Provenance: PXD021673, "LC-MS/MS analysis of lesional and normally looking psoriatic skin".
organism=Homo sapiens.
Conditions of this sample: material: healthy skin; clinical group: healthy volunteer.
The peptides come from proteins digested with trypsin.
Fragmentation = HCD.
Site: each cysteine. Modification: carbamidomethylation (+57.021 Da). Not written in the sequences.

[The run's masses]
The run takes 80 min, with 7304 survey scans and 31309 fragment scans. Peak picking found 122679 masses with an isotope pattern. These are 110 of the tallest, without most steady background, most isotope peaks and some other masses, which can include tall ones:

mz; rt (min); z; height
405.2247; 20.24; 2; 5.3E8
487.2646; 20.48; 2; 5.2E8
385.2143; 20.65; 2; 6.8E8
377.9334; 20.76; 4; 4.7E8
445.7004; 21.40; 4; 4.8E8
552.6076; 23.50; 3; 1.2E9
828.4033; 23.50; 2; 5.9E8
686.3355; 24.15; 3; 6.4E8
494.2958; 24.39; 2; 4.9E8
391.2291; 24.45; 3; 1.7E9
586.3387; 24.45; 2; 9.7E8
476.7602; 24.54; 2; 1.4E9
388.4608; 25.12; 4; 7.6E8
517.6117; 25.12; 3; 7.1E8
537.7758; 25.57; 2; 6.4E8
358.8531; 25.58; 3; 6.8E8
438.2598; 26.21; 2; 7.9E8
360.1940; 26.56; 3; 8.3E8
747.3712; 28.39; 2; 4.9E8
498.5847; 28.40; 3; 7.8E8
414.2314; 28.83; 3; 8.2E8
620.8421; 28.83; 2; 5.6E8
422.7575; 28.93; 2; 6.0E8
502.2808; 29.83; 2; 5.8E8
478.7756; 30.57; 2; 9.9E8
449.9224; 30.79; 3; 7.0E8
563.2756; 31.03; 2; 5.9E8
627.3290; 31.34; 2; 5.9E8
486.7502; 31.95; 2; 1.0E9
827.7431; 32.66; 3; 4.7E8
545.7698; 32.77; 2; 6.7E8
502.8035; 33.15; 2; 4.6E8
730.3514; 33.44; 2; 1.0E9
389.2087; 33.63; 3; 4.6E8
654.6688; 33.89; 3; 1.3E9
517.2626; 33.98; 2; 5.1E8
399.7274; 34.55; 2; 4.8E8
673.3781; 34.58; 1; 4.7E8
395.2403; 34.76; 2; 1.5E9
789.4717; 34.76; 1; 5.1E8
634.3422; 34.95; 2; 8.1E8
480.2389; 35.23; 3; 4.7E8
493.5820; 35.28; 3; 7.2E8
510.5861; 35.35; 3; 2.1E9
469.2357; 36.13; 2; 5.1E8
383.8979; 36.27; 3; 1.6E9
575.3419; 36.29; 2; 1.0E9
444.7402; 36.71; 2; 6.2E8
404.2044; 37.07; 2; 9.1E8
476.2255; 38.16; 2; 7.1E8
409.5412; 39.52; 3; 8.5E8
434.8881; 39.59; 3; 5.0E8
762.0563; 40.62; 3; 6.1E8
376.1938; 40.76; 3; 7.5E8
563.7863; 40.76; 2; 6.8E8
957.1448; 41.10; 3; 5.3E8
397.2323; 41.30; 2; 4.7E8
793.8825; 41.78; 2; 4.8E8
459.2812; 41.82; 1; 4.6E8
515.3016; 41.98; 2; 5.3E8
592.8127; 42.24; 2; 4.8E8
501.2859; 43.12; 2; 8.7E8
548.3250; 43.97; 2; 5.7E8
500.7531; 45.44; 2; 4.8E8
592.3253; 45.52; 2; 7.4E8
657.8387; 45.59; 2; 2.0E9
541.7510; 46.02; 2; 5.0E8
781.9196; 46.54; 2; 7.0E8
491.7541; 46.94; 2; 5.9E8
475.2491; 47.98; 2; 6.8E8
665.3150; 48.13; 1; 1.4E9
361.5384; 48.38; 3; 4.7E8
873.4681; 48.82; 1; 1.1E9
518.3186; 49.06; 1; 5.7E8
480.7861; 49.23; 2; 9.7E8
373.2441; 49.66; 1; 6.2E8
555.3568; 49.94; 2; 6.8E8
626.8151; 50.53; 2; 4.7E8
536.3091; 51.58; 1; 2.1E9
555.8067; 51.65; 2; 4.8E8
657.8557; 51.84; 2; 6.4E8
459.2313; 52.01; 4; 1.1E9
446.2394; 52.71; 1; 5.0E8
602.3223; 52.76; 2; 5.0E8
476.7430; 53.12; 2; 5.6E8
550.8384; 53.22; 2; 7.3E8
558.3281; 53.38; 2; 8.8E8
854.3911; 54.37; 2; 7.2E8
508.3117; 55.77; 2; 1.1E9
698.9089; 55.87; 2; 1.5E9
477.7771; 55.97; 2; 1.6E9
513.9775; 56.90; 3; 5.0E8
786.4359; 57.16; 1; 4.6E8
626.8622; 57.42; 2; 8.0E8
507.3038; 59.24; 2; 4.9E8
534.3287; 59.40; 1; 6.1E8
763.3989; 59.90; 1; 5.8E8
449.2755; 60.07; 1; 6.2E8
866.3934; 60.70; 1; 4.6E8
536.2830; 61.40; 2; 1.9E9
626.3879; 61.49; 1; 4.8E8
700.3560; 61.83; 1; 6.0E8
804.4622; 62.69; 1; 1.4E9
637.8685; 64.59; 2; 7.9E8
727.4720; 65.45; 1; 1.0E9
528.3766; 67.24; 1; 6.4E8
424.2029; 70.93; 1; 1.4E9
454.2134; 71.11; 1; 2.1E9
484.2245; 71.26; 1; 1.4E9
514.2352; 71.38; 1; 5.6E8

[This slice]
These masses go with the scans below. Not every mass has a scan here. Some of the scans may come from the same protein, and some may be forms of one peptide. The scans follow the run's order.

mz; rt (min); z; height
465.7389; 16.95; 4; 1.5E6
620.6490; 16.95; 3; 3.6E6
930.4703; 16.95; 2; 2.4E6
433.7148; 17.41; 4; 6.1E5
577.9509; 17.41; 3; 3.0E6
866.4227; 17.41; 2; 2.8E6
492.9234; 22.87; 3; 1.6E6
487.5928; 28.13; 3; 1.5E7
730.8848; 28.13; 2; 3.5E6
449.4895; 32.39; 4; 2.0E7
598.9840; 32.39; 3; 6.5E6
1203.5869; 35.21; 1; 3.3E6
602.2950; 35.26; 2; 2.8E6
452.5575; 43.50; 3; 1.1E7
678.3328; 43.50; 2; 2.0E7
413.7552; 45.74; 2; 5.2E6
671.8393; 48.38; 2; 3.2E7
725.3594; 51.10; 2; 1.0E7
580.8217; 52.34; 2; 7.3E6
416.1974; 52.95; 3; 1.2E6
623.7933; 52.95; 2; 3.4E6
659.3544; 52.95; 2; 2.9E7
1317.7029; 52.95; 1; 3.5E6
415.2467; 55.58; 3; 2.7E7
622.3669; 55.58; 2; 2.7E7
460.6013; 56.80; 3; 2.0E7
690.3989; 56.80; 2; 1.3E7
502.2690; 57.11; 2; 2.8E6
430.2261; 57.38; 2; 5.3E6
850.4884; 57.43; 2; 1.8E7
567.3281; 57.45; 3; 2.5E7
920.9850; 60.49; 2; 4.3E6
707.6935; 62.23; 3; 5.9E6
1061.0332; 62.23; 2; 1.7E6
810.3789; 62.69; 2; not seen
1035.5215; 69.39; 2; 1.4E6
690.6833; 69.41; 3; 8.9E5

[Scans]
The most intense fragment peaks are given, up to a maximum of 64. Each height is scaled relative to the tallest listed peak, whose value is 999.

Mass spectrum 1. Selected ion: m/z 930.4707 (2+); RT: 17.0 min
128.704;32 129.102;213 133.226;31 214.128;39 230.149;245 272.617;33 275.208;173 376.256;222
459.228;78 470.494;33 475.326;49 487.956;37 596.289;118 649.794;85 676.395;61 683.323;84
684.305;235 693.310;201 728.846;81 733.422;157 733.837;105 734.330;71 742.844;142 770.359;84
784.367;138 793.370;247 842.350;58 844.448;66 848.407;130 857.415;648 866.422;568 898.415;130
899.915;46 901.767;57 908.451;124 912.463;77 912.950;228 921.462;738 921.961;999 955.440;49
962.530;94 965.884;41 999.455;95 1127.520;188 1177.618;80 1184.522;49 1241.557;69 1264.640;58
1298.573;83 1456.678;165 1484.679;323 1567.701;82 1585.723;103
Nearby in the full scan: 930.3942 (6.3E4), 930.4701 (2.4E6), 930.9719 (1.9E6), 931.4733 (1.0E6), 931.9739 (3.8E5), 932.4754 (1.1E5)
Fragment matches:
  275.208 y2+ +KK
  376.256 y3+ +T
  475.326 y4+ +V
  676.395 y7+ +GGS
  733.422 y8+ +G
  962.530 y10+ +TQ
  1177.618 y12+ +SQ
  1264.640 y13+ +S
  214.128 b2+ +GR
  459.228 b5+ +ASS
  596.289 b6+ +H
  683.323 b7+ +S
  770.359 b8+ +S
  898.415 b9+ +Q
  999.455 b10+ +T
  1127.520 b11+ +Q
  1184.522 b12+ +G
  1241.557 b13+ +G
  1298.573 b14+ +G
  649.794 b14++
  693.310 b15++ +S
  1484.679 b16+ +V
  742.844 b16++
  1585.723 b17+ +T
  793.370 b17++
  857.415 b18++ +K
  129.102 y1-H2O+
  844.448 y9-NH3+
  684.305 b15-H2O++
  733.837 b16-H2O++
  734.330 b16-NH3++
  1567.701 b17-H2O+
  784.367 b17-H2O++
  848.407 b18-H2O++
  1456.678 a16+
  921.462 precursor-H2O++
  921.961 precursor-NH3++
  230.149 internal TK
Assignment: GRASSHSSQTQGGGSVTKK (near certain)

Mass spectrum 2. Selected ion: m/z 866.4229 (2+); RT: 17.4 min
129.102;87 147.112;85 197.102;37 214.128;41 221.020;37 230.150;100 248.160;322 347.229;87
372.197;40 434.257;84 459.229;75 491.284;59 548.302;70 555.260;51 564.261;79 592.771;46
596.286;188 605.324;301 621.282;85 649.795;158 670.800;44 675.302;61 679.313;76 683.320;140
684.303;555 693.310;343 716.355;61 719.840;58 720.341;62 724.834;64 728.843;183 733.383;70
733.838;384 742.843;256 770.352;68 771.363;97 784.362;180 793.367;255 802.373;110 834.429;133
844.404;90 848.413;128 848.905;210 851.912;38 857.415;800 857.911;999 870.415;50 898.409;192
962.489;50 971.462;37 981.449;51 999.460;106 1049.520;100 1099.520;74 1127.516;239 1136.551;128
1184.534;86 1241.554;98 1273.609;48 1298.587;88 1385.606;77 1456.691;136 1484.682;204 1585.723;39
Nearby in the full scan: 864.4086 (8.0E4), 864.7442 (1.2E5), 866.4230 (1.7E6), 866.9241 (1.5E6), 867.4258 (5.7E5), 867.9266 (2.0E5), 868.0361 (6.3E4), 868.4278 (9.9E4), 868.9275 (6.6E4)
Compared with scan 1, this peptide measures about 128.10 Da lighter. Shared peaks include that scan's b13+, b14+, b14++, b15++, b16+, b16++, b17+ and b17++. Shifted by that mass: that scan's y2+ to 147.112 (y1+ here), y3+ to 248.160 (y2+ here), y4+ to 347.229 (y3+ here), y7+ to 548.302 (y6+ here), y8+ to 605.324 (y7+ here).
Fragment matches:
  147.112 y1+ +K
  248.160 y2+ +T
  347.229 y3+ +V
  434.257 y4+ +S
  491.284 y5+ +G
  548.302 y6+ +G
  605.324 y7+ +G
  733.383 y8+ +Q
  834.429 y9+ +T
  962.489 y10+ +Q
  1049.520 y11+ +S
  1136.551 y12+ +S
  1273.609 y13+ +H
  214.128 b2+ +GR
  372.197 b4+ +AS
  459.229 b5+ +S
  596.286 b6+ +H
  683.320 b7+ +S
  770.352 b8+ +S
  898.409 b9+ +Q
  999.460 b10+ +T
  1127.516 b11+ +Q
  564.261 b11++
  1184.534 b12+ +G
  592.771 b12++
  1241.554 b13+ +G
  621.282 b13++
  1298.587 b14+ +G
  649.795 b14++
  1385.606 b15+ +S
  693.310 b15++
  1484.682 b16+ +V
  742.843 b16++
  1585.723 b17+ +T
  793.367 b17++
  129.102 y1-H2O+
  230.150 y2-H2O+
  716.355 y8-NH3+
  197.102 b2-NH3+
  981.449 b10-H2O+
  555.260 b11-H2O++
  684.303 b15-H2O++
  733.838 b16-H2O++
  784.362 b17-H2O++
  870.415 a9+
  971.462 a10+
  1099.520 a11+
  1456.691 a16+
  857.415 precursor-H2O++
  857.911 precursor-NH3++
Assignment: GRASSHSSQTQGGGSVTK (near certain)

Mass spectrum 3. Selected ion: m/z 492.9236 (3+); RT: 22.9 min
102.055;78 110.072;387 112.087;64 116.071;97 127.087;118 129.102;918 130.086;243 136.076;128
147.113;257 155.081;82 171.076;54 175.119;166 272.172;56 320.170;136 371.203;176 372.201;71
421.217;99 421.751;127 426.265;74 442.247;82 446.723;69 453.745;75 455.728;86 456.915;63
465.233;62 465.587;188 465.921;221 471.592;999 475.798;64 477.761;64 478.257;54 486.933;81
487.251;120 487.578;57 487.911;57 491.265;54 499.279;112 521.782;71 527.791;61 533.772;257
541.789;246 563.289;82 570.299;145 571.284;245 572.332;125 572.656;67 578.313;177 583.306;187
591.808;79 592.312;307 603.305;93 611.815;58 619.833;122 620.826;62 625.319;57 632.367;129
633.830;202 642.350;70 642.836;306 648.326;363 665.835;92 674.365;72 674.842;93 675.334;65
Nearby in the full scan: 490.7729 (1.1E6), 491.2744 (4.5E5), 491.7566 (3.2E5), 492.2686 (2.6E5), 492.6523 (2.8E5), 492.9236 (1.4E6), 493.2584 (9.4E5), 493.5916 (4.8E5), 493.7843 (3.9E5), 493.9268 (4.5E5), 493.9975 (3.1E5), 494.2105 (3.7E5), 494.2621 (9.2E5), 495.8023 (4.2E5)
Fragment matches:
  147.113 y1+ +K
  453.745 y7++
  371.203 b3+ +RVD
  571.284 b5+ +AE
  421.217 b7++ +NR
  477.761 b8++ +L
  541.789 b9++ +Q
  592.312 b10++ +T
  665.835 b11++ +M(ox)
  129.102 y1-H2O+
  130.086 y1-NH3+
  583.306 b10-H2O++
  471.592 precursor-CH4SO+++
  487.251 precursor-NH3+++
  102.055 E immonium
  112.087 R-NH3 immonium
Assignment: RVDAENRLQTM(ox)K (near certain)

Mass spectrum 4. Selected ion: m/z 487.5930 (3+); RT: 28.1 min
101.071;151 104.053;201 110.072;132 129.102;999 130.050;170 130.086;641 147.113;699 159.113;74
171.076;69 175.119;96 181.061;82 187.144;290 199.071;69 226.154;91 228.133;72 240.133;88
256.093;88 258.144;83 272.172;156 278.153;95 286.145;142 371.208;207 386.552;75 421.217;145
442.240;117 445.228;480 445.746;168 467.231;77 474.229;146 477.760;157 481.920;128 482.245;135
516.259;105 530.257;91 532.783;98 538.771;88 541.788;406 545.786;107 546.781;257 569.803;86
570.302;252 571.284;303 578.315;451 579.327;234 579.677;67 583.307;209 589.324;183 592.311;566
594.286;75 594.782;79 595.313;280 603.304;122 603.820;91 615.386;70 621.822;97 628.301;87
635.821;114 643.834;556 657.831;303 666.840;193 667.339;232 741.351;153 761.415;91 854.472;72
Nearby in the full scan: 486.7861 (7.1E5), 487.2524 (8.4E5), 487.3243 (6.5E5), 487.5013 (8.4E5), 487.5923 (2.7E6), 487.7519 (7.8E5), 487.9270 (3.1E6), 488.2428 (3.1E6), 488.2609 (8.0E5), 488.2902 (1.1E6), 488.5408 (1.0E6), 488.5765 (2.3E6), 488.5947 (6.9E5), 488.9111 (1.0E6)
Relative to scan 3, the neutral mass is about 15.99 Da lighter. Shared peaks include scan 3's b5+, b7++, b8++, b9++, b10++ and y1+. Shifted by that mass, divided by the ion's charge: that scan's b11++ to 657.831, y7++ to 445.746.
Fragment matches:
  147.113 y1+ +K
  278.153 y2+ +M
  445.746 y7++
  545.786 y9++ +AE
  603.304 y10++ +D
  442.240 b4+
  571.284 b5+ +E
  286.145 b5++
  421.217 b7++ +NR
  477.760 b8++ +L
  541.788 b9++ +Q
  592.311 b10++ +T
  657.831 b11++ +M
  129.102 y1-H2O+
  130.086 y1-NH3+
  594.782 y10-NH3++
  643.834 y11-H2O++
  532.783 b9-H2O++
  583.307 b10-H2O++
  481.920 precursor-NH3+++
  101.071 Q immonium
  104.053 M immonium
Assignment: RVDAENRLQTMK (near certain)

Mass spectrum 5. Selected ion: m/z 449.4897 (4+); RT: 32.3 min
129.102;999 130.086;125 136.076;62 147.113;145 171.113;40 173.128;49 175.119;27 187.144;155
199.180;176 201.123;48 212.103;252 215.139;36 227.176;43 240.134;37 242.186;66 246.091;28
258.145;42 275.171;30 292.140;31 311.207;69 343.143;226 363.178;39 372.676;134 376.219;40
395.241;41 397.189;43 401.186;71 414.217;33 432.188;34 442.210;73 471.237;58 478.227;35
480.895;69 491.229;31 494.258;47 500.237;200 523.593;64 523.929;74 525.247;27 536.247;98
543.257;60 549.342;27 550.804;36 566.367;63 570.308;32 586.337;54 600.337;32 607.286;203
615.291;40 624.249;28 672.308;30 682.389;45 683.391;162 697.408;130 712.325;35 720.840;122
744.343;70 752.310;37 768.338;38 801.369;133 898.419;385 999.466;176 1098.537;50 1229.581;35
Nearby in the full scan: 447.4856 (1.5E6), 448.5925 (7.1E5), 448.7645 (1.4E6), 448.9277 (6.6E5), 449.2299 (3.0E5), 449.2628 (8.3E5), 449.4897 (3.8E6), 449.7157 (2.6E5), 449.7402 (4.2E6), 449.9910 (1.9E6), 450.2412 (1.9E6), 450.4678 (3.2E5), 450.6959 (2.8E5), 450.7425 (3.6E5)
Fragment matches:
  147.113 y1+ +K
  275.171 y2+ +Q
  376.219 y3+ +T
  536.247 y4+ +C
  607.286 y5+ +A
  744.343 y6+ +H
  372.676 y6++
  801.369 y7+ +G
  401.186 y7++
  898.419 y8+ +P
  999.466 y9+ +T
  500.237 y9++
  1098.537 y10+ +V
  1229.581 y11+ +M
  615.291 y11++
  672.308 y12++ +N
  720.840 y13++ +P
  480.895 y13+++
  523.593 y14+++ +K
  227.176 b2+ +LL
  566.367 b5+ +KPN
  697.408 b6+ +M
  129.102 y1-H2O+
  130.086 y1-NH3+
  258.145 y2-NH3+
  491.229 y9-H2O++
  712.325 y13-NH3++
  549.342 b5-NH3+
  199.180 a2+
  173.128 internal VT-CO
  201.123 internal VT
  212.103 internal PN
  242.186 internal LK
  246.091 internal NM
  292.140 internal PGH
  343.143 internal PNM
  363.178 internal PGHA
  442.210 internal PNMV
  471.237 internal KPNM
  543.257 internal PNMVT
  523.929 y14+++ iso1
Assignment: LLKPNMVTPGHACTQK (near certain)

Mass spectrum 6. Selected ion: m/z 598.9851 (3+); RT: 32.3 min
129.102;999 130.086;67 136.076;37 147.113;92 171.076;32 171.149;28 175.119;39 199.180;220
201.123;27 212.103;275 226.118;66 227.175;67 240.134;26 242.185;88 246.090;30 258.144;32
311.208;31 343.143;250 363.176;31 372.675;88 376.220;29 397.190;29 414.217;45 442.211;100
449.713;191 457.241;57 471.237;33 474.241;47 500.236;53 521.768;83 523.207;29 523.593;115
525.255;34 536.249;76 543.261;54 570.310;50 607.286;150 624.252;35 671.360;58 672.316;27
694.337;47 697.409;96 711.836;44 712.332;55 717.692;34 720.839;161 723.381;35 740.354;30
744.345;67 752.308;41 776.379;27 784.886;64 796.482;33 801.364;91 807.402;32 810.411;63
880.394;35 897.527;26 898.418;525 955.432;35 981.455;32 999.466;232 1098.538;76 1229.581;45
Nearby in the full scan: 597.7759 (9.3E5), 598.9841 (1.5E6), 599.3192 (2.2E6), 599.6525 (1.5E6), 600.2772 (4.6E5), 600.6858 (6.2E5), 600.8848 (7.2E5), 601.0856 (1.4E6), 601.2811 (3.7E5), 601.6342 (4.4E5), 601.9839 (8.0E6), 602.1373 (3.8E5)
Same neutral mass as scan 5, at another charge and at about the same time. Shared peaks include that scan's y8+, y9+, y9++, y10+, y11+, y12++, y13++ and y14+++.
Fragment matches:
  147.113 y1+ +K
  376.220 y3+ +TQ
  536.249 y4+ +C
  607.286 y5+ +A
  744.345 y6+ +H
  372.675 y6++
  801.364 y7+ +G
  898.418 y8+ +P
  449.713 y8++
  999.466 y9+ +T
  500.236 y9++
  1098.538 y10+ +V
  1229.581 y11+ +M
  672.316 y12++ +N
  720.839 y13++ +P
  784.886 y14++ +K
  523.593 y14+++
  227.175 b2+ +LL
  697.409 b6+
  796.482 b7+ +V
  897.527 b8+ +T
  129.102 y1-H2O+
  130.086 y1-NH3+
  258.144 y2-NH3+
  981.455 y9-H2O+
  711.836 y13-H2O++
  712.332 y13-NH3++
  776.379 y14-NH3++
  199.180 a2+
  201.123 internal VT
  212.103 internal PN
  242.185 internal LK
  246.090 internal NM
  343.143 internal PNM
  363.176 internal PGHA
  442.211 internal PNMV
  471.237 internal KPNM
  523.207 internal PGHAC
  543.261 internal PNMVT
  624.252 internal PGHACT
Assignment: LLKPNMVTPGHACTQK (near certain)

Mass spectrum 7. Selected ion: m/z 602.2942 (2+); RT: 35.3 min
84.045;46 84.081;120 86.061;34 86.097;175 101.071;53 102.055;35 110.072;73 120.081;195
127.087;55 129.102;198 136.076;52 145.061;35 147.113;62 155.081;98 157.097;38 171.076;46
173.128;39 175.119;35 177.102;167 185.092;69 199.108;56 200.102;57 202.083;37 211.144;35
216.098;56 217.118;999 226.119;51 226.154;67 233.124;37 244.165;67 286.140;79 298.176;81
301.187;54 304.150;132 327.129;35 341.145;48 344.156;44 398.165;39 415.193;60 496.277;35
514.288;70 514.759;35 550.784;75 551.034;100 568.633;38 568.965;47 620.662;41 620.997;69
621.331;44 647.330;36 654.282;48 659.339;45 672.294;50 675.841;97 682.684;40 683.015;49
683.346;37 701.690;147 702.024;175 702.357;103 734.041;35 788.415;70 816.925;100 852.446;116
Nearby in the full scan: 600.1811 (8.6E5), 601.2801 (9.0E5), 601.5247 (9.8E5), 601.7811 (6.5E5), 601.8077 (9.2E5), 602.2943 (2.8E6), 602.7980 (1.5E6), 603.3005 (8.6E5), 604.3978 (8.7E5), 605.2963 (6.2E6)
Fragment matches:
  217.118 y2+ +PT
  304.150 y3+ +S
  514.288 y5+ +PL
  145.061 b2+ +SG
  216.098 b3+ +A
  344.156 b4+ +Q
  415.193 b5+ +A
  102.055 y1-H2O+
  199.108 y2-H2O+
  286.140 y3-H2O+
  496.277 y5-H2O+
  327.129 b4-NH3+
  398.165 b5-NH3+
  672.294 b8-H2O+
  298.176 internal PLS
  84.045 Q-NH3 immonium
  86.097 L/I immonium
  101.071 Q immonium
Assignment: SGAQASSTPLSPT (near certain)

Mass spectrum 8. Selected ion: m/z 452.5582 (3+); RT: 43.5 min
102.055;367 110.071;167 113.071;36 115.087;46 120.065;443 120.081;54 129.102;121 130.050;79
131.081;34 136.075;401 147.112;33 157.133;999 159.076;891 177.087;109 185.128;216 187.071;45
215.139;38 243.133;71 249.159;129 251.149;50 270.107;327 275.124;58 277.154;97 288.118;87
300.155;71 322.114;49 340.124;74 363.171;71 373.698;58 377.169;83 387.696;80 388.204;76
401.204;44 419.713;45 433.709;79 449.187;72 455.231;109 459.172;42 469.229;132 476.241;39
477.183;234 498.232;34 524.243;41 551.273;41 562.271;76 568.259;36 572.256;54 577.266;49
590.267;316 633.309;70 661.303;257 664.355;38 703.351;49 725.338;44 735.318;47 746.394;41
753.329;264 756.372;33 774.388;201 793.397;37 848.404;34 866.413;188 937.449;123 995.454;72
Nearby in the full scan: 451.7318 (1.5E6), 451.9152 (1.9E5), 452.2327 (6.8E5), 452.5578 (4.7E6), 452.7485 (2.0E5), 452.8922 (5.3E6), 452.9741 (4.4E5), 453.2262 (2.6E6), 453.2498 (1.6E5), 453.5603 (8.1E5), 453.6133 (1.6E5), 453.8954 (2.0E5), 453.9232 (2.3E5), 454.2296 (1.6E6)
Fragment matches:
  120.065 y1+ +T
  177.087 y2+ +G
  185.128 b2+ +AL
  524.243 b5+ +SDH
  661.303 b6+ +H
  774.388 b7+ +I
  387.696 b7++
  937.449 b8+ +Y
  469.229 b8++
  102.055 y1-H2O+
  159.076 y2-H2O+
  288.118 y3-H2O+
  401.204 y4-H2O+
  476.241 y8-H2O++
  577.266 y10-H2O++
  756.372 b7-H2O+
  157.133 a2+
  633.309 a6+
  746.394 a7+
  187.071 internal EG
  215.139 internal LE-CO
  243.133 internal LE
  249.159 internal IY-CO
  251.149 internal HI
  275.124 internal HH
  277.154 internal IY
  300.155 internal LEG
  322.114 internal SDH-H2O
  340.124 internal SDH
  477.183 internal SDHH
  551.273 internal HHIY
  110.071 H immonium
  136.075 Y immonium
Assignment: ALSDHHIYLEGT (near certain)

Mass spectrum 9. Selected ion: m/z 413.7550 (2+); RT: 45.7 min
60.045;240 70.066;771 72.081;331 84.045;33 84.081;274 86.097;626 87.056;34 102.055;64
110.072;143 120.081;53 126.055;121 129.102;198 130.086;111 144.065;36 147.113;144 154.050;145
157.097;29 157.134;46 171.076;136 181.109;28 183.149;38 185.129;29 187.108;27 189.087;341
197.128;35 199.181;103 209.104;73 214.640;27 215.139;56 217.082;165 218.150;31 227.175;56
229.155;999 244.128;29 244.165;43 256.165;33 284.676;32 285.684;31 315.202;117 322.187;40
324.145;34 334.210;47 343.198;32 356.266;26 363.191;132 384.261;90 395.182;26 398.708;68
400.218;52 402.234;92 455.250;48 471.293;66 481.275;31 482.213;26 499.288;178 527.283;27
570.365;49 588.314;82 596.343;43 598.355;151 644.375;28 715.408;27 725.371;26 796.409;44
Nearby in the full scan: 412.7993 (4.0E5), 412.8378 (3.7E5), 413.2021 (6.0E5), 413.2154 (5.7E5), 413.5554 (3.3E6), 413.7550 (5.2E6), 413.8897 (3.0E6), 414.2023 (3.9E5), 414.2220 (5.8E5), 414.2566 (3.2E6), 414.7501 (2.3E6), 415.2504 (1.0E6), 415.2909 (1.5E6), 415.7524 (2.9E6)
Fragment matches:
  229.155 y2+ +PL
  343.198 b3+ +VDK
  400.218 b4+ +G
  499.288 b5+ +V
  598.355 b6+ +V
  481.275 b5-H2O+
  187.108 a2+
  315.202 a3+
  471.293 a5+
  129.102 internal GV-CO
  157.097 internal GV
  197.128 internal VP
  244.128 internal DK
  256.165 internal GVV
  384.261 internal KGVV
  70.066 P immonium
  72.081 V immonium
  84.081 K-NH3 immonium
  86.097 L/I immonium
Assignment: VDKGVVPL (very likely)

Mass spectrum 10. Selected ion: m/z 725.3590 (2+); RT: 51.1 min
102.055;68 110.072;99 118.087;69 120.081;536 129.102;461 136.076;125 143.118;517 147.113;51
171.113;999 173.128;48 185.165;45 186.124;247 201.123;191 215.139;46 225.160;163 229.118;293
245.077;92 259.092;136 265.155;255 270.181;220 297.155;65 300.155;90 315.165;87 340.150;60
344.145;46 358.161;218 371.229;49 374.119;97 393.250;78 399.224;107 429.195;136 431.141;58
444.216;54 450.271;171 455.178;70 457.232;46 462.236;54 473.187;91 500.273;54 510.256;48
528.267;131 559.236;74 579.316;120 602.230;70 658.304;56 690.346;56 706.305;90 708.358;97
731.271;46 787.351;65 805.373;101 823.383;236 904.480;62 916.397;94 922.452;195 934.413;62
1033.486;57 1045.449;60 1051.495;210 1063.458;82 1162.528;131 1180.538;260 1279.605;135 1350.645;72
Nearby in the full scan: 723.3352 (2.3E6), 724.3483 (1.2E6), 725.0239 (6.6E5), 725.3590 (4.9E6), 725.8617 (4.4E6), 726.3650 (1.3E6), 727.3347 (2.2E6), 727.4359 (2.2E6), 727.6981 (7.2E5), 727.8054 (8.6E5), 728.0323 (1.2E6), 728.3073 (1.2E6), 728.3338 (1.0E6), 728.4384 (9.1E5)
Fragment matches:
  118.087 y1+ +V
  265.155 y2+ +F
  393.250 y3+ +K
  450.271 y4+ +G
  579.316 y5+ +E
  708.358 y6+ +E
  823.383 y7+ +D
  922.452 y8+ +V
  1051.495 y9+ +E
  1180.538 y10+ +E
  1279.605 y11+ +V
  1350.645 y12+ +A
  171.113 b2+ +VA
  270.181 b3+ +V
  399.224 b4+ +E
  528.267 b5+ +E
  690.346 y6-H2O+
  805.373 y7-H2O+
  1033.486 y9-H2O+
  1162.528 y10-H2O+
  510.256 b5-H2O+
  658.304 b12-NH3++
  143.118 a2+
  371.229 a4+
  500.273 a5+
  186.124 internal GK
  201.123 internal VE-CO
  229.118 internal VE
  245.077 internal DE
  259.092 internal EE
  297.155 internal EGK-H2O
  300.155 internal AVE
  315.165 internal EGK
  340.150 internal VEE-H2O
  344.145 internal EVD
  358.161 internal VEE
  374.119 internal DEE
  429.195 internal AVEE
  431.141 internal DEEG
  457.232 internal VEEV
  462.236 internal EGKF
  473.187 internal EEVD
  102.055 E immonium
  120.081 F immonium
Assignment: VAVEEVDEEGKFV (near certain)

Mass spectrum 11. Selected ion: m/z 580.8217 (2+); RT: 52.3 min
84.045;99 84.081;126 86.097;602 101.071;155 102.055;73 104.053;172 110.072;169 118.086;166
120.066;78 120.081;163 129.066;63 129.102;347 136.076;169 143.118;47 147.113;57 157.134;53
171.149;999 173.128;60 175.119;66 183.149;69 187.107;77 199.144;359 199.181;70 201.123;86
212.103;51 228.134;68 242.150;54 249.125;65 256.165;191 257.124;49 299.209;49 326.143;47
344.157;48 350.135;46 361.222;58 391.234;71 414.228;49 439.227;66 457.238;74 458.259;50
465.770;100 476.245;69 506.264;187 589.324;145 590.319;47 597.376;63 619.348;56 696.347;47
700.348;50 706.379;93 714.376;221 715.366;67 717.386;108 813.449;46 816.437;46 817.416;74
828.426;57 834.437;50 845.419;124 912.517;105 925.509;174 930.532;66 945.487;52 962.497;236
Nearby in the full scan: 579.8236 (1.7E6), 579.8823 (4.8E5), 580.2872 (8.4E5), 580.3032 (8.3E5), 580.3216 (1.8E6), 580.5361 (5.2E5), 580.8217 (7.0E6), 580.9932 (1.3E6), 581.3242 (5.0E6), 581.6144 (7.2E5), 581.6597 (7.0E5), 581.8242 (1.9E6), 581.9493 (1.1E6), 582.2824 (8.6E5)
Fragment matches:
  118.086 y1+ +V
  249.125 y2+ +M
  506.264 y4+ +KE
  619.348 y5+ +L
  706.379 y6+ +S
  834.437 y7+ +Q
  962.497 y9+ +GA
  199.144 b2+ +VV
  256.165 b3+ +G
  912.517 b9+
  817.416 y7-NH3+
  171.149 a2+
  129.066 internal GA
  173.128 internal SL-CO
  201.123 internal SL
  228.134 internal VGA
  257.124 internal GAQ
  344.157 internal GAQS
  458.259 internal SLKE
  84.045 E-H2O immonium
  84.081 K-NH3 immonium
  86.097 L/I immonium
  101.071 Q immonium
  102.055 E immonium
  104.053 M immonium
Assignment: VVGAQSLKEMV (near certain)

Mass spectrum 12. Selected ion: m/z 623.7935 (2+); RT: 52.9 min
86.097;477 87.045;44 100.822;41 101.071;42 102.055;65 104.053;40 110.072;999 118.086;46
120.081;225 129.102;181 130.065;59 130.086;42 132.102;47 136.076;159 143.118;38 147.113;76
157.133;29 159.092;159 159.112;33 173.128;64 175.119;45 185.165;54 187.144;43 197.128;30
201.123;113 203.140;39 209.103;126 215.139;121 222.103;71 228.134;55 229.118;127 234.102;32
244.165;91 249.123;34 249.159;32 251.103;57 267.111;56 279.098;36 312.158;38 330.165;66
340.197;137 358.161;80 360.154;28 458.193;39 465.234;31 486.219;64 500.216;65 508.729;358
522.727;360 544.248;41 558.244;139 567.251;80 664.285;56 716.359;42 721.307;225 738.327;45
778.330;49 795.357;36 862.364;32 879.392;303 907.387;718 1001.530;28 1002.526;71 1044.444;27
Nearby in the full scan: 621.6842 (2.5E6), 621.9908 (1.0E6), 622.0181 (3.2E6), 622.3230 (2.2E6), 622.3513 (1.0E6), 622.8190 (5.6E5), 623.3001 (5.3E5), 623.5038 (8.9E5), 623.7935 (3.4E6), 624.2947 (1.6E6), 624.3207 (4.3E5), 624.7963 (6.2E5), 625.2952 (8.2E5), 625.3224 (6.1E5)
Fragment matches:
  132.102 y1+ +I
  203.140 y2+ +A
  340.197 y3+ +H
  664.285 b5+
  721.307 b6+ +G
  907.387 b7+ +W
  1044.444 b8+ +H
  522.727 b8++
  558.244 b9++ +A
  879.392 a7+
  209.103 internal HA
  86.097 L/I immonium
  102.055 E immonium
  110.072 H immonium
  120.081 F immonium
  159.092 W immonium
Assignment: RCEAFGWHAI (near certain)

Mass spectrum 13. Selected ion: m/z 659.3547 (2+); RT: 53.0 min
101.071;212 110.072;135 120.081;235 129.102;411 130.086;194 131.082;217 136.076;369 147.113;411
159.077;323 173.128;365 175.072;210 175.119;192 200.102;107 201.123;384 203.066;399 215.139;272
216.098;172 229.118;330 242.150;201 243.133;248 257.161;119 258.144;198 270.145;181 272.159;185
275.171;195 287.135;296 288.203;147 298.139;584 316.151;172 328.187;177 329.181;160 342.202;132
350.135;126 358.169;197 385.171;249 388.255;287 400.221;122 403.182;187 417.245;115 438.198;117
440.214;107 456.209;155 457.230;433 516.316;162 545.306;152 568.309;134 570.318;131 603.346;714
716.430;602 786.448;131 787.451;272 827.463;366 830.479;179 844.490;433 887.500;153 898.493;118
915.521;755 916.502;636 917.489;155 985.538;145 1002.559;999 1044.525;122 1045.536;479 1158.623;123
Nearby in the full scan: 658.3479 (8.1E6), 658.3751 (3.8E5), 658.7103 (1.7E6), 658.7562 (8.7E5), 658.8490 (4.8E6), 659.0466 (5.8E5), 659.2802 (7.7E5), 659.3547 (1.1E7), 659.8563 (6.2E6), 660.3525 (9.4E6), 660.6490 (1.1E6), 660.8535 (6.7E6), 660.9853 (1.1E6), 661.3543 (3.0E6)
Fragment matches:
  147.113 y1+ +K
  275.171 y2+ +Q
  388.255 y3+ +L
  516.316 y4+ +Q
  603.346 y5+ +S
  716.430 y6+ +L
  844.490 y7+ +Q
  915.521 y8+ +A
  1002.559 y9+ +S
  203.066 b2+ +DS
  316.151 b3+ +L
  403.182 b4+ +S
  129.102 y1-H2O+
  130.086 y1-NH3+
  257.161 y2-H2O+
  258.144 y2-NH3+
  827.463 y7-NH3+
  898.493 y8-NH3+
  985.538 y9-NH3+
  298.139 b3-H2O+
  385.171 b4-H2O+
  456.209 b5-H2O+
  175.072 a2+
  131.082 internal SA-CO
  159.077 internal SA
  173.128 internal SL-CO
  200.102 internal AQ
  201.123 internal SL
  216.098 internal SQ
  242.150 internal QL
  272.159 internal LSA
  287.135 internal SAQ
  329.181 internal QLS
  400.221 internal LSAQ
  101.071 Q immonium
Assignment: DSLSAQLSQLQK (near certain)

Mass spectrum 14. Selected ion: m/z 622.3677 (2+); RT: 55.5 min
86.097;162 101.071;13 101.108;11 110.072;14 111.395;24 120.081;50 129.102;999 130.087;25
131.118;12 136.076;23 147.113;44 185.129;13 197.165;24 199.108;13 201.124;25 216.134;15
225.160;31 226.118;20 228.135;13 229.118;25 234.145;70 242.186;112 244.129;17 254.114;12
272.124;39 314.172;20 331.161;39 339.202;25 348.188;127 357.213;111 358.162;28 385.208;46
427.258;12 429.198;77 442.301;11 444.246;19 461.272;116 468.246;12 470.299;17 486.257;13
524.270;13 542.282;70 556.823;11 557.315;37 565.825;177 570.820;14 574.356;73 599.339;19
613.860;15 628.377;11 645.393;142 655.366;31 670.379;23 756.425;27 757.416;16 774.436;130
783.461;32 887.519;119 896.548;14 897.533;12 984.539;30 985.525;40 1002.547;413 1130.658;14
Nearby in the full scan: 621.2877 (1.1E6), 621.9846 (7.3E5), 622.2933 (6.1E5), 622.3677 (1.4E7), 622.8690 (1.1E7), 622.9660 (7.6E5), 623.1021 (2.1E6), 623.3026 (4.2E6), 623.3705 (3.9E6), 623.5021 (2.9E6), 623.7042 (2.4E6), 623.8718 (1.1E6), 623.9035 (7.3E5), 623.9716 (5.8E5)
Fragment matches:
  147.113 y1+ +K
  234.145 y2+ +S
  348.188 y3+ +N
  461.272 y4+ +L
  574.356 y5+ +L
  645.393 y6+ +A
  774.436 y7+ +E
  887.519 y8+ +L
  1002.547 y9+ +D
  565.825 y10++ +K
  242.186 b2+ +LK
  357.213 b3+ +D
  470.299 b4+ +L
  599.339 b5+ +E
  670.379 b6+ +A
  783.461 b7+ +L
  896.548 b8+ +L
  129.102 y1-H2O+
  130.087 y1-NH3+
  216.134 y2-H2O+
  331.161 y3-NH3+
  444.246 y4-NH3+
  756.425 y7-H2O+
  757.416 y7-NH3+
  984.539 y9-H2O+
  985.525 y9-NH3+
  556.823 y10-H2O++
  557.315 y10-NH3++
  225.160 b2-NH3+
  339.202 b3-H2O+
  442.301 a4+
  185.129 internal AL
  201.124 internal DL-CO
  228.135 internal LN
  229.118 internal DL
  244.129 internal KD
  314.172 internal LEA
  358.162 internal DLE
  427.258 internal LEAL
  429.198 internal DLEA
  486.257 internal KDLE
  86.097 L/I immonium
  101.108 K immonium
Assignment: LKDLEALLNSK (near certain)

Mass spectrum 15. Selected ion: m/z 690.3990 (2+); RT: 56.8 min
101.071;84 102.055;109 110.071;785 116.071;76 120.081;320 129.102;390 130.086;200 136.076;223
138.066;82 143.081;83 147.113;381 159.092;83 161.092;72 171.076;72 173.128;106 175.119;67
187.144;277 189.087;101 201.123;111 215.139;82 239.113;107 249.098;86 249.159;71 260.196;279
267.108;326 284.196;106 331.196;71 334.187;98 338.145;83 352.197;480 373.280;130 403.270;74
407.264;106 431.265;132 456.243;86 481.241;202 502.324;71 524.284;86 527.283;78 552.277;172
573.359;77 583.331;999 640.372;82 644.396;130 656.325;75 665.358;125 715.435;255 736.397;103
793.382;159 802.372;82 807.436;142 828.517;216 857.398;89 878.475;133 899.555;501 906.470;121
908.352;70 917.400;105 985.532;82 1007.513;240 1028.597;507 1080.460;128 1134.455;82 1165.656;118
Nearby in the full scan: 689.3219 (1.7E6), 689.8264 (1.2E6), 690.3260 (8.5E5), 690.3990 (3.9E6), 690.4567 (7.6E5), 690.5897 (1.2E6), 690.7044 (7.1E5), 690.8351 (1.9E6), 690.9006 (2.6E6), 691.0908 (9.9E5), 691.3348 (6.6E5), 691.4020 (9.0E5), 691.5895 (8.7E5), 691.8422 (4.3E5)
Fragment matches:
  147.113 y1+ +K
  260.196 y2+ +L
  373.280 y3+ +L
  502.324 y4+ +E
  573.359 y5+ +A
  644.396 y6+ +A
  715.435 y7+ +A
  828.517 y8+ +L
  899.555 y9+ +A
  1028.597 y10+ +E
  1165.656 y11+ +H
  583.331 y11++
  215.139 b2+ +TL
  352.197 b3+ +H
  481.241 b4+ +E
  552.277 b5+ +A
  665.358 b6+ +L
  736.397 b7+ +A
  807.436 b8+ +A
  878.475 b9+ +A
  1007.513 b10+ +E
  129.102 y1-H2O+
  130.086 y1-NH3+
  334.187 b3-H2O+
  187.144 a2+
  524.284 a5+
  143.081 internal AA
  239.113 internal HE-CO
  249.098 internal HE-H2O
  267.108 internal HE
  338.145 internal HEA
  102.055 E immonium
  110.071 H immonium
Assignment: TLHEALAAAELLK (near certain)

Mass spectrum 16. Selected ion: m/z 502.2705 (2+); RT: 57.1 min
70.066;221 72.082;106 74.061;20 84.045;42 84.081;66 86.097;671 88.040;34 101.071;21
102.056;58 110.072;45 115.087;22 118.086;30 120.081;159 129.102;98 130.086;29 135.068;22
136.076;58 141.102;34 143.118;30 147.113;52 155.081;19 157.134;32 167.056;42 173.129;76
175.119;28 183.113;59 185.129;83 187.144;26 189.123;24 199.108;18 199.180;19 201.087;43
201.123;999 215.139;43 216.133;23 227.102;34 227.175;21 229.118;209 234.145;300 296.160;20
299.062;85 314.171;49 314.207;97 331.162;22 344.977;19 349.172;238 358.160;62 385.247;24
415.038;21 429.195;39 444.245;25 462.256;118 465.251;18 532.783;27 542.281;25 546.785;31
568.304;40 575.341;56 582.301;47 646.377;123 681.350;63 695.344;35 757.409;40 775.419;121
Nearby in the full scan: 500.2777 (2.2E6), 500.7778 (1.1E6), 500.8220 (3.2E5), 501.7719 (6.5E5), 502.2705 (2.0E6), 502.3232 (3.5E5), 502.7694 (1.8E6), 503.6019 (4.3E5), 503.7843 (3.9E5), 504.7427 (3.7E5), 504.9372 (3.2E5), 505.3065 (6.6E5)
Fragment matches:
  147.113 y1+ +K
  234.145 y2+ +S
  349.172 y3+ +N(deam)
  462.256 y4+ +L
  575.341 y5+ +L
  646.377 y6+ +A
  775.419 y7+ +E
  229.118 b2+ +DL
  358.160 b3+ +E
  429.195 b4+ +A
  542.281 b5+ +L
  129.102 y1-H2O+
  130.086 y1-NH3+
  216.133 y2-H2O+
  331.162 y3-H2O+
  444.245 y4-H2O+
  757.409 y7-H2O+
  88.040 a1+
  201.123 a2+
  157.134 internal AL-CO
  185.129 internal AL
  199.180 internal LL-CO
  201.087 internal EA
  227.175 internal LL
  296.160 internal LEA-H2O
  314.171 internal LEA
  84.045 E-H2O immonium
  84.081 K-NH3 immonium
  86.097 L/I immonium
  102.056 E immonium
Assignment: DLEALLN(deam)SK (near certain)

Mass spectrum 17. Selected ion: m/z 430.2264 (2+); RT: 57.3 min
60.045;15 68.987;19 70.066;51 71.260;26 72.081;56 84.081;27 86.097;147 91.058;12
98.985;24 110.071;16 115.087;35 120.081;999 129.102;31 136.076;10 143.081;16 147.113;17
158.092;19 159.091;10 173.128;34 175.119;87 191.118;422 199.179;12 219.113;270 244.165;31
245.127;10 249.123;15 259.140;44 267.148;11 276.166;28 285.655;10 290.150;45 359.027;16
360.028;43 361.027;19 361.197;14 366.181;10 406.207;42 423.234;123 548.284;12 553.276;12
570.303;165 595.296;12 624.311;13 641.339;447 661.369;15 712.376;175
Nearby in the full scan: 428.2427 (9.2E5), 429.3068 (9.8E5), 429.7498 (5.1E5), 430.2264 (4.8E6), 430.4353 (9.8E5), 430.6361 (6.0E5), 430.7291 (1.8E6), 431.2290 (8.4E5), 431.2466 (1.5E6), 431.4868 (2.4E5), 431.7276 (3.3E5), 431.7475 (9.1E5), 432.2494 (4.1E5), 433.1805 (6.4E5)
Fragment matches:
  175.119 y1+ +R
  276.166 y2+ +T
  423.234 y3+ +F
  570.303 y4+ +F
  285.655 y4++
  641.339 y5+ +A
  712.376 y6+ +A
  219.113 b2+ +FA
  290.150 b3+ +A
  158.092 y1-NH3+
  259.140 y2-NH3+
  406.207 y3-NH3+
  553.276 y4-NH3+
  624.311 y5-NH3+
  191.118 a2+
  115.087 internal AA-CO
  143.081 internal AA
  249.123 internal FT
  366.181 internal AFF
  120.081 F immonium
Assignment: FAAFFTR (near certain)

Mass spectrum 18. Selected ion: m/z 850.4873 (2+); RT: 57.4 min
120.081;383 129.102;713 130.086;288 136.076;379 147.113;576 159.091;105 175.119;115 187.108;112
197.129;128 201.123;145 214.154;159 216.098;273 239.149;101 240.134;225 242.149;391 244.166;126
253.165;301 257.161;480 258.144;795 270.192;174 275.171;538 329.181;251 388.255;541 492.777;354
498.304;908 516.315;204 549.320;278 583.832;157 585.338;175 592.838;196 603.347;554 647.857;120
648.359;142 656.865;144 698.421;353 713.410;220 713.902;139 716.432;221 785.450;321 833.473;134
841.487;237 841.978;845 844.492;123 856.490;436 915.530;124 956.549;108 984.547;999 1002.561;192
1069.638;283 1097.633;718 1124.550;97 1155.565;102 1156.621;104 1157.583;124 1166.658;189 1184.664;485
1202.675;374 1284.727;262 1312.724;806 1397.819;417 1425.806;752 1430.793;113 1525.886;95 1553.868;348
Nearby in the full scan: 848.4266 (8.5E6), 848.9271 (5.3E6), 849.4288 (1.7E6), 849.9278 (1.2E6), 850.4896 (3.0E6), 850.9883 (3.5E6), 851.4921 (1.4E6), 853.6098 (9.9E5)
Against scan 13, this peptide measures about 382.27 Da heavier. The peaks in common include that scan's y2+, y3+, y4+, y5+, y6+, y7+, y8+ and y9+. Moved by the same mass: that scan's b2+ to 585.338 (b5+ here), b3+ to 698.421 (b6+ here), b4+ to 785.450 (b7+ here).
Fragment matches:
  147.113 y1+ +K
  275.171 y2+ +Q
  388.255 y3+ +L
  516.315 y4+ +Q
  603.347 y5+ +S
  716.432 y6+ +L
  844.492 y7+ +Q
  915.530 y8+ +A
  1002.561 y9+ +S
  1202.675 y11+ +SL
  1430.793 y13+ +ID
  270.192 b2+ +IR
  498.304 b4+ +ID
  585.338 b5+ +S
  698.421 b6+ +L
  785.450 b7+ +S
  856.490 b8+ +A
  984.547 b9+ +Q
  492.777 b9++
  1097.633 b10+ +L
  549.320 b10++
  1184.664 b11+ +S
  592.838 b11++
  1312.724 b12+ +Q
  656.865 b12++
  1425.806 b13+ +L
  713.410 b13++
  1553.868 b14+ +Q
  129.102 y1-H2O+
  130.086 y1-NH3+
  257.161 y2-H2O+
  258.144 y2-NH3+
  253.165 b2-NH3+
  1166.658 b11-H2O+
  583.832 b11-H2O++
  647.857 b12-H2O++
  648.359 b12-NH3++
  956.549 a9+
  1069.638 a10+
  1284.727 a12+
  1397.819 a13+
  841.487 precursor-H2O++
  841.978 precursor-NH3++
  201.123 internal SL
  214.154 internal QL-CO
  216.098 internal SQ
  242.149 internal QL
  329.181 internal QLS
Assignment: IRIDSLSAQLSQLQK (near certain)

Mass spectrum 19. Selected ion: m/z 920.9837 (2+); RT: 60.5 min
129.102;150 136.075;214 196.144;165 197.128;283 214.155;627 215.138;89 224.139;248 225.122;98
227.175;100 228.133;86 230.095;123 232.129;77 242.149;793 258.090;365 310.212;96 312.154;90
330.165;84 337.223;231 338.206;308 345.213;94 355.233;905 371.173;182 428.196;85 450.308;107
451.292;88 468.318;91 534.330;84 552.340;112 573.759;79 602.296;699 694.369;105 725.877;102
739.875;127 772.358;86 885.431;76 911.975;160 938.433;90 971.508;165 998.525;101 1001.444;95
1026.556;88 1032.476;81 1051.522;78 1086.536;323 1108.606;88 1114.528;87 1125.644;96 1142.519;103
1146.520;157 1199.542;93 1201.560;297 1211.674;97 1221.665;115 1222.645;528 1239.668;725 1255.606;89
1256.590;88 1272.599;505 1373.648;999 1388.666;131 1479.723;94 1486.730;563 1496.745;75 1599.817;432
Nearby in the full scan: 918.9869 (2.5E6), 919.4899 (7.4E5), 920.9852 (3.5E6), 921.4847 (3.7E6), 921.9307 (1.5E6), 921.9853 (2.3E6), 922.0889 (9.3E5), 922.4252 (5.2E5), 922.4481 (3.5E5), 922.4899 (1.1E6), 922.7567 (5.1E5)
Fragment matches:
  232.129 y3+ +GGV
  345.213 y4+ +I
  602.296 y6+ +PC
  971.508 y9+ +RVN
  1086.536 y10+ +D
  1201.560 y11+ +D
  1272.599 y12+ +A
  1373.648 y13+ +T
  1486.730 y14+ +L
  1599.817 y15+ +L
  242.149 b2+ +QL
  355.233 b3+ +L
  468.318 b4+ +L
  1026.556 b9+
  1239.668 b11+ +VN
  1496.745 b13+ +PC
  224.139 b2-H2O+
  225.122 b2-NH3+
  337.223 b3-H2O+
  338.206 b3-NH3+
  450.308 b4-H2O+
  451.292 b4-NH3+
  552.340 b5-NH3+
  1108.606 b10-NH3+
  1221.665 b11-H2O+
  1222.645 b11-NH3+
  1479.723 b13-NH3+
  739.875 b13-H2O++
  214.155 a2+
  1211.674 a11+
  911.975 precursor-H2O++
  197.128 internal LT-H2O
  215.138 internal LT
  227.175 internal LL
  228.133 internal IGG
  230.095 internal PC-CO
  258.090 internal PC
  371.173 internal PCI
  428.196 internal PCIG
Assignment: QLLLTADDRVNPCIGGV (near certain)

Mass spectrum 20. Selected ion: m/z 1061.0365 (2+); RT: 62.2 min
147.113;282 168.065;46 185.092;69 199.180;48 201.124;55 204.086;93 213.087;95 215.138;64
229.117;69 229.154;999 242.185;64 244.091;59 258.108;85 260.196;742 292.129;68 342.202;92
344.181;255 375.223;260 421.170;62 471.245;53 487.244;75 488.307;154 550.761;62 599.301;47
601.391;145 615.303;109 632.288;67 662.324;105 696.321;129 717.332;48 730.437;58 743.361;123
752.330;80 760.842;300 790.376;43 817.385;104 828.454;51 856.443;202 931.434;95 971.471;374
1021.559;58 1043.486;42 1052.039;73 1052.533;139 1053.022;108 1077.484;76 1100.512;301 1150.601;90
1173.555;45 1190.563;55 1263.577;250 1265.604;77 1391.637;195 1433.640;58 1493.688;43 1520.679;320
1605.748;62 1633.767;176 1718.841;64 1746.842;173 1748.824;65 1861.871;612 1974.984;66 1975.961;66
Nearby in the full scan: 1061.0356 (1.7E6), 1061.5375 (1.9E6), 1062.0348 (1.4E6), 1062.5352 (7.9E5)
Fragment matches:
  147.113 y1+ +K
  260.196 y2+ +I
  375.223 y3+ +D
  488.307 y4+ +L
  601.391 y5+ +L
  730.437 y6+ +E
  1021.559 y8+ +YQ
  1150.601 y9+ +E
  487.244 b4+
  615.303 b5+ +Q
  743.361 b6+ +Q
  856.443 b7+ +L
  971.471 b8+ +D
  1100.512 b9+ +E
  550.761 b9++
  1263.577 b10+ +Y
  632.288 b10++
  1391.637 b11+ +Q
  696.321 b11++
  1520.679 b12+ +E
  760.842 b12++
  1633.767 b13+ +L
  817.385 b13++
  1746.842 b14+ +L
  1861.871 b15+ +D
  931.434 b15++
  242.185 y2-H2O+
  752.330 b12-NH3++
  828.454 a7+
  1718.841 a14+
  201.124 internal LD-CO
  229.117 internal LD
  258.108 internal QE
  292.129 internal YQ
  342.202 internal LLD
  421.170 internal EYQ
  471.245 internal ELLD
Assignment: ARMQQQLDEYQELLDIK (near certain)

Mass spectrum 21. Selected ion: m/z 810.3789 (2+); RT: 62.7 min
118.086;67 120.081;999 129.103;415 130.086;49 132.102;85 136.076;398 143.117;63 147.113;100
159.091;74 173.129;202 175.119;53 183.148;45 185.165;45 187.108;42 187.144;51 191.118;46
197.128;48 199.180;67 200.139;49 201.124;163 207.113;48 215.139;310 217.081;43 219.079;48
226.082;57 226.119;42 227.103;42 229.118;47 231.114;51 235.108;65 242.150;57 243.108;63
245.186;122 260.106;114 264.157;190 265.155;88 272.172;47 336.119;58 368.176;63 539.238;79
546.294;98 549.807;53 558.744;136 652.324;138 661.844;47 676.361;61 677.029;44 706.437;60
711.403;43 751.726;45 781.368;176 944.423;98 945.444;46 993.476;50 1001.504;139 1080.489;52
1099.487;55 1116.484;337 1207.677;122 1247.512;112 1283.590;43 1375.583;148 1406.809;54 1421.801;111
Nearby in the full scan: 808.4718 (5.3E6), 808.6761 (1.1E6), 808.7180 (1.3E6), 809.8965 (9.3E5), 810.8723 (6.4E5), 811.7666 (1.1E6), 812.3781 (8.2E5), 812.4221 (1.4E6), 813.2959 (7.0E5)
Fragment matches:
  132.102 y1+ +I
  245.186 y2+ +L
  231.114 b2+ +MV
  368.176 b3+ +H
  539.238 b5+ +NG
  652.324 b6+ +I
  781.368 b7+ +E
  944.423 b8+ +Y
  1116.484 b10+ +GD
  558.744 b10++
  1247.512 b11+ +M
  1375.583 b12+ +Q
  336.119 internal YGD
  136.076 Y immonium
Assignment: MVHNGIEYGDMQLI (near certain)

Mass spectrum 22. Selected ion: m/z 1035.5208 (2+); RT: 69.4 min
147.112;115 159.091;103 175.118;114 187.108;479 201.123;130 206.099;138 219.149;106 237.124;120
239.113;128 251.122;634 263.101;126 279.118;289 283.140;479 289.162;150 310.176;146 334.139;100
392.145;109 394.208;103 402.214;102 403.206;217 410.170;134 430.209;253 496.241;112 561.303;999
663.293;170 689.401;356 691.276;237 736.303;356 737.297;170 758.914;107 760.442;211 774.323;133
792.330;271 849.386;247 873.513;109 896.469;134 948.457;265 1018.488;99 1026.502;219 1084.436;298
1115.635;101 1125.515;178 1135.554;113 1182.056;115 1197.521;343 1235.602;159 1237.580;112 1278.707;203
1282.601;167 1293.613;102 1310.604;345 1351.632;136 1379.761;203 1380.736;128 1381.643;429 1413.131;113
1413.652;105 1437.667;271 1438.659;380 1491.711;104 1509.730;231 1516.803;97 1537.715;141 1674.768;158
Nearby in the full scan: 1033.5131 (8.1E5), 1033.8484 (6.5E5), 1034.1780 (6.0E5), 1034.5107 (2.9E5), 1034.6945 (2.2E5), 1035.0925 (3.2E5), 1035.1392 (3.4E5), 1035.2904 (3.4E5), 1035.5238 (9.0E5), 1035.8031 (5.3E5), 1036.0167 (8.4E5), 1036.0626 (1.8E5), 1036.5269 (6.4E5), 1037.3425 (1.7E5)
Fragment matches:
  561.303 y5+
  689.401 y6+ +K
  760.442 y7+ +A
  873.513 y8+ +L
  1115.635 y10+ +EL
  1278.707 y11+ +Y
  1379.761 y12+ +T
  1516.803 y13+ +H
  758.914 y13++
  896.469 y16++ +FGA
  691.276 b6+
  792.330 b7+ +T
  1084.436 b9+ +YE
  1197.521 b10+ +L
  1310.604 b11+ +L
  1381.643 b12+ +A
  1509.730 b13+ +K
  774.323 b7-H2O+
  1491.711 b13-H2O+
  663.293 a6+
  1282.601 a11+
  1026.502 precursor-H2O++
  283.140 internal PGQ
  430.209 internal PGQF
Assignment: DYFGAHTYELLAKPGQFI (near certain)

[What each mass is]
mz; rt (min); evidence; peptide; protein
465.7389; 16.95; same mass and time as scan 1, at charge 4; GRASSHSSQTQGGGSVTKK; LMNA
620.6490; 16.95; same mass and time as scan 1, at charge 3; GRASSHSSQTQGGGSVTKK; LMNA
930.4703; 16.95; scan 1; GRASSHSSQTQGGGSVTKK; LMNA
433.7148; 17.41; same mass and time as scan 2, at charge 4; GRASSHSSQTQGGGSVTK; LMNA
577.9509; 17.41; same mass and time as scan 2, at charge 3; GRASSHSSQTQGGGSVTK; LMNA
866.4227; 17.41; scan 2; GRASSHSSQTQGGGSVTK; LMNA
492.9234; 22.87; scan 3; RVDAENRLQTM(ox)K; LMNA
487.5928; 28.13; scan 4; RVDAENRLQTMK; LMNA
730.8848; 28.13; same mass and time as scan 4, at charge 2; RVDAENRLQTMK; LMNA
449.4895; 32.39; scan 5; LLKPNMVTPGHACTQK; ALDOA
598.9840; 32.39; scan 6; LLKPNMVTPGHACTQK; ALDOA
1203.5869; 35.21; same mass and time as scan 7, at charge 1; SGAQASSTPLSPT; LMNA
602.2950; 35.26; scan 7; SGAQASSTPLSPT; LMNA
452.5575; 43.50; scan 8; ALSDHHIYLEGT; ALDOA
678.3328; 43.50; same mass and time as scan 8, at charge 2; ALSDHHIYLEGT; ALDOA
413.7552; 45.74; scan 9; VDKGVVPL; ALDOA (or a close relative)
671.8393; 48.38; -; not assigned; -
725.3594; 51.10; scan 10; VAVEEVDEEGKFV; LMNA
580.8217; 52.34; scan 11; VVGAQSLKEMV; PGD
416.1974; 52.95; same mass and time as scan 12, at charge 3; RCEAFGWHAI; TKT
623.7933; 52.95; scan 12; RCEAFGWHAI; TKT
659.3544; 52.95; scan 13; DSLSAQLSQLQK; LMNA
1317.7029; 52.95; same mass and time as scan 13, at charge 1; DSLSAQLSQLQK; LMNA
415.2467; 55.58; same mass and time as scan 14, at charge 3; LKDLEALLNSK; LMNA
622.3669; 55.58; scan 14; LKDLEALLNSK; LMNA
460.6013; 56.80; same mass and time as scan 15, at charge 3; TLHEALAAAELLK; TKT
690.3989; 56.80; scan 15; TLHEALAAAELLK; TKT
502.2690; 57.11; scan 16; DLEALLN(deam)SK; LMNA
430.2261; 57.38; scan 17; FAAFFTR; TKT (or a close relative)
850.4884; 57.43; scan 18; IRIDSLSAQLSQLQK; LMNA
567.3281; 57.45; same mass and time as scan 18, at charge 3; IRIDSLSAQLSQLQK; LMNA
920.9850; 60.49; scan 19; QLLLTADDRVNPCIGGV; ALDOA
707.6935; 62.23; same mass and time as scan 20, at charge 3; ARMQQQLDEYQELLDIK; LMNA
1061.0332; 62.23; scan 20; ARMQQQLDEYQELLDIK; LMNA
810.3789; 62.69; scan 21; MVHNGIEYGDMQLI; PGD
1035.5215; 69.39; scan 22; DYFGAHTYELLAKPGQFI; PGD
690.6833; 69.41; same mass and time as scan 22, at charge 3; DYFGAHTYELLAKPGQFI; PGD

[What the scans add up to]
- Scans 1, 2, 3, 4, 7, 10, 13, 14, 16, 18 and 20: 10 peptides of Prelamin-A/C (LMNA, P02545). These scans cover residues 12-24, 134-144, 190-201, 297-311, 350-366, 400-418 and 440-452 of its 664 residues.
- Scans 5, 6, 8, 9 and 19: 4 peptides of Fructose-bisphosphate aldolase A (ALDOA, P04075). These scans cover residues 61-77, 109-116 and 216-243 of its 364 residues. 1 of the peptides could also come from a close relative.
- Scans 11, 21 and 22: 3 peptides of 6-phosphogluconate dehydrogenase, decarboxylating (PGD, P52209). These scans cover residues 52-62, 185-198 and 448-465 of its 483 residues.
- Scans 12, 15 and 17: 3 peptides of Transketolase (TKT, P29401). These scans cover residues 205-214, 389-395 and 511-523 of its 623 residues. 1 of the peptides could also come from a close relative.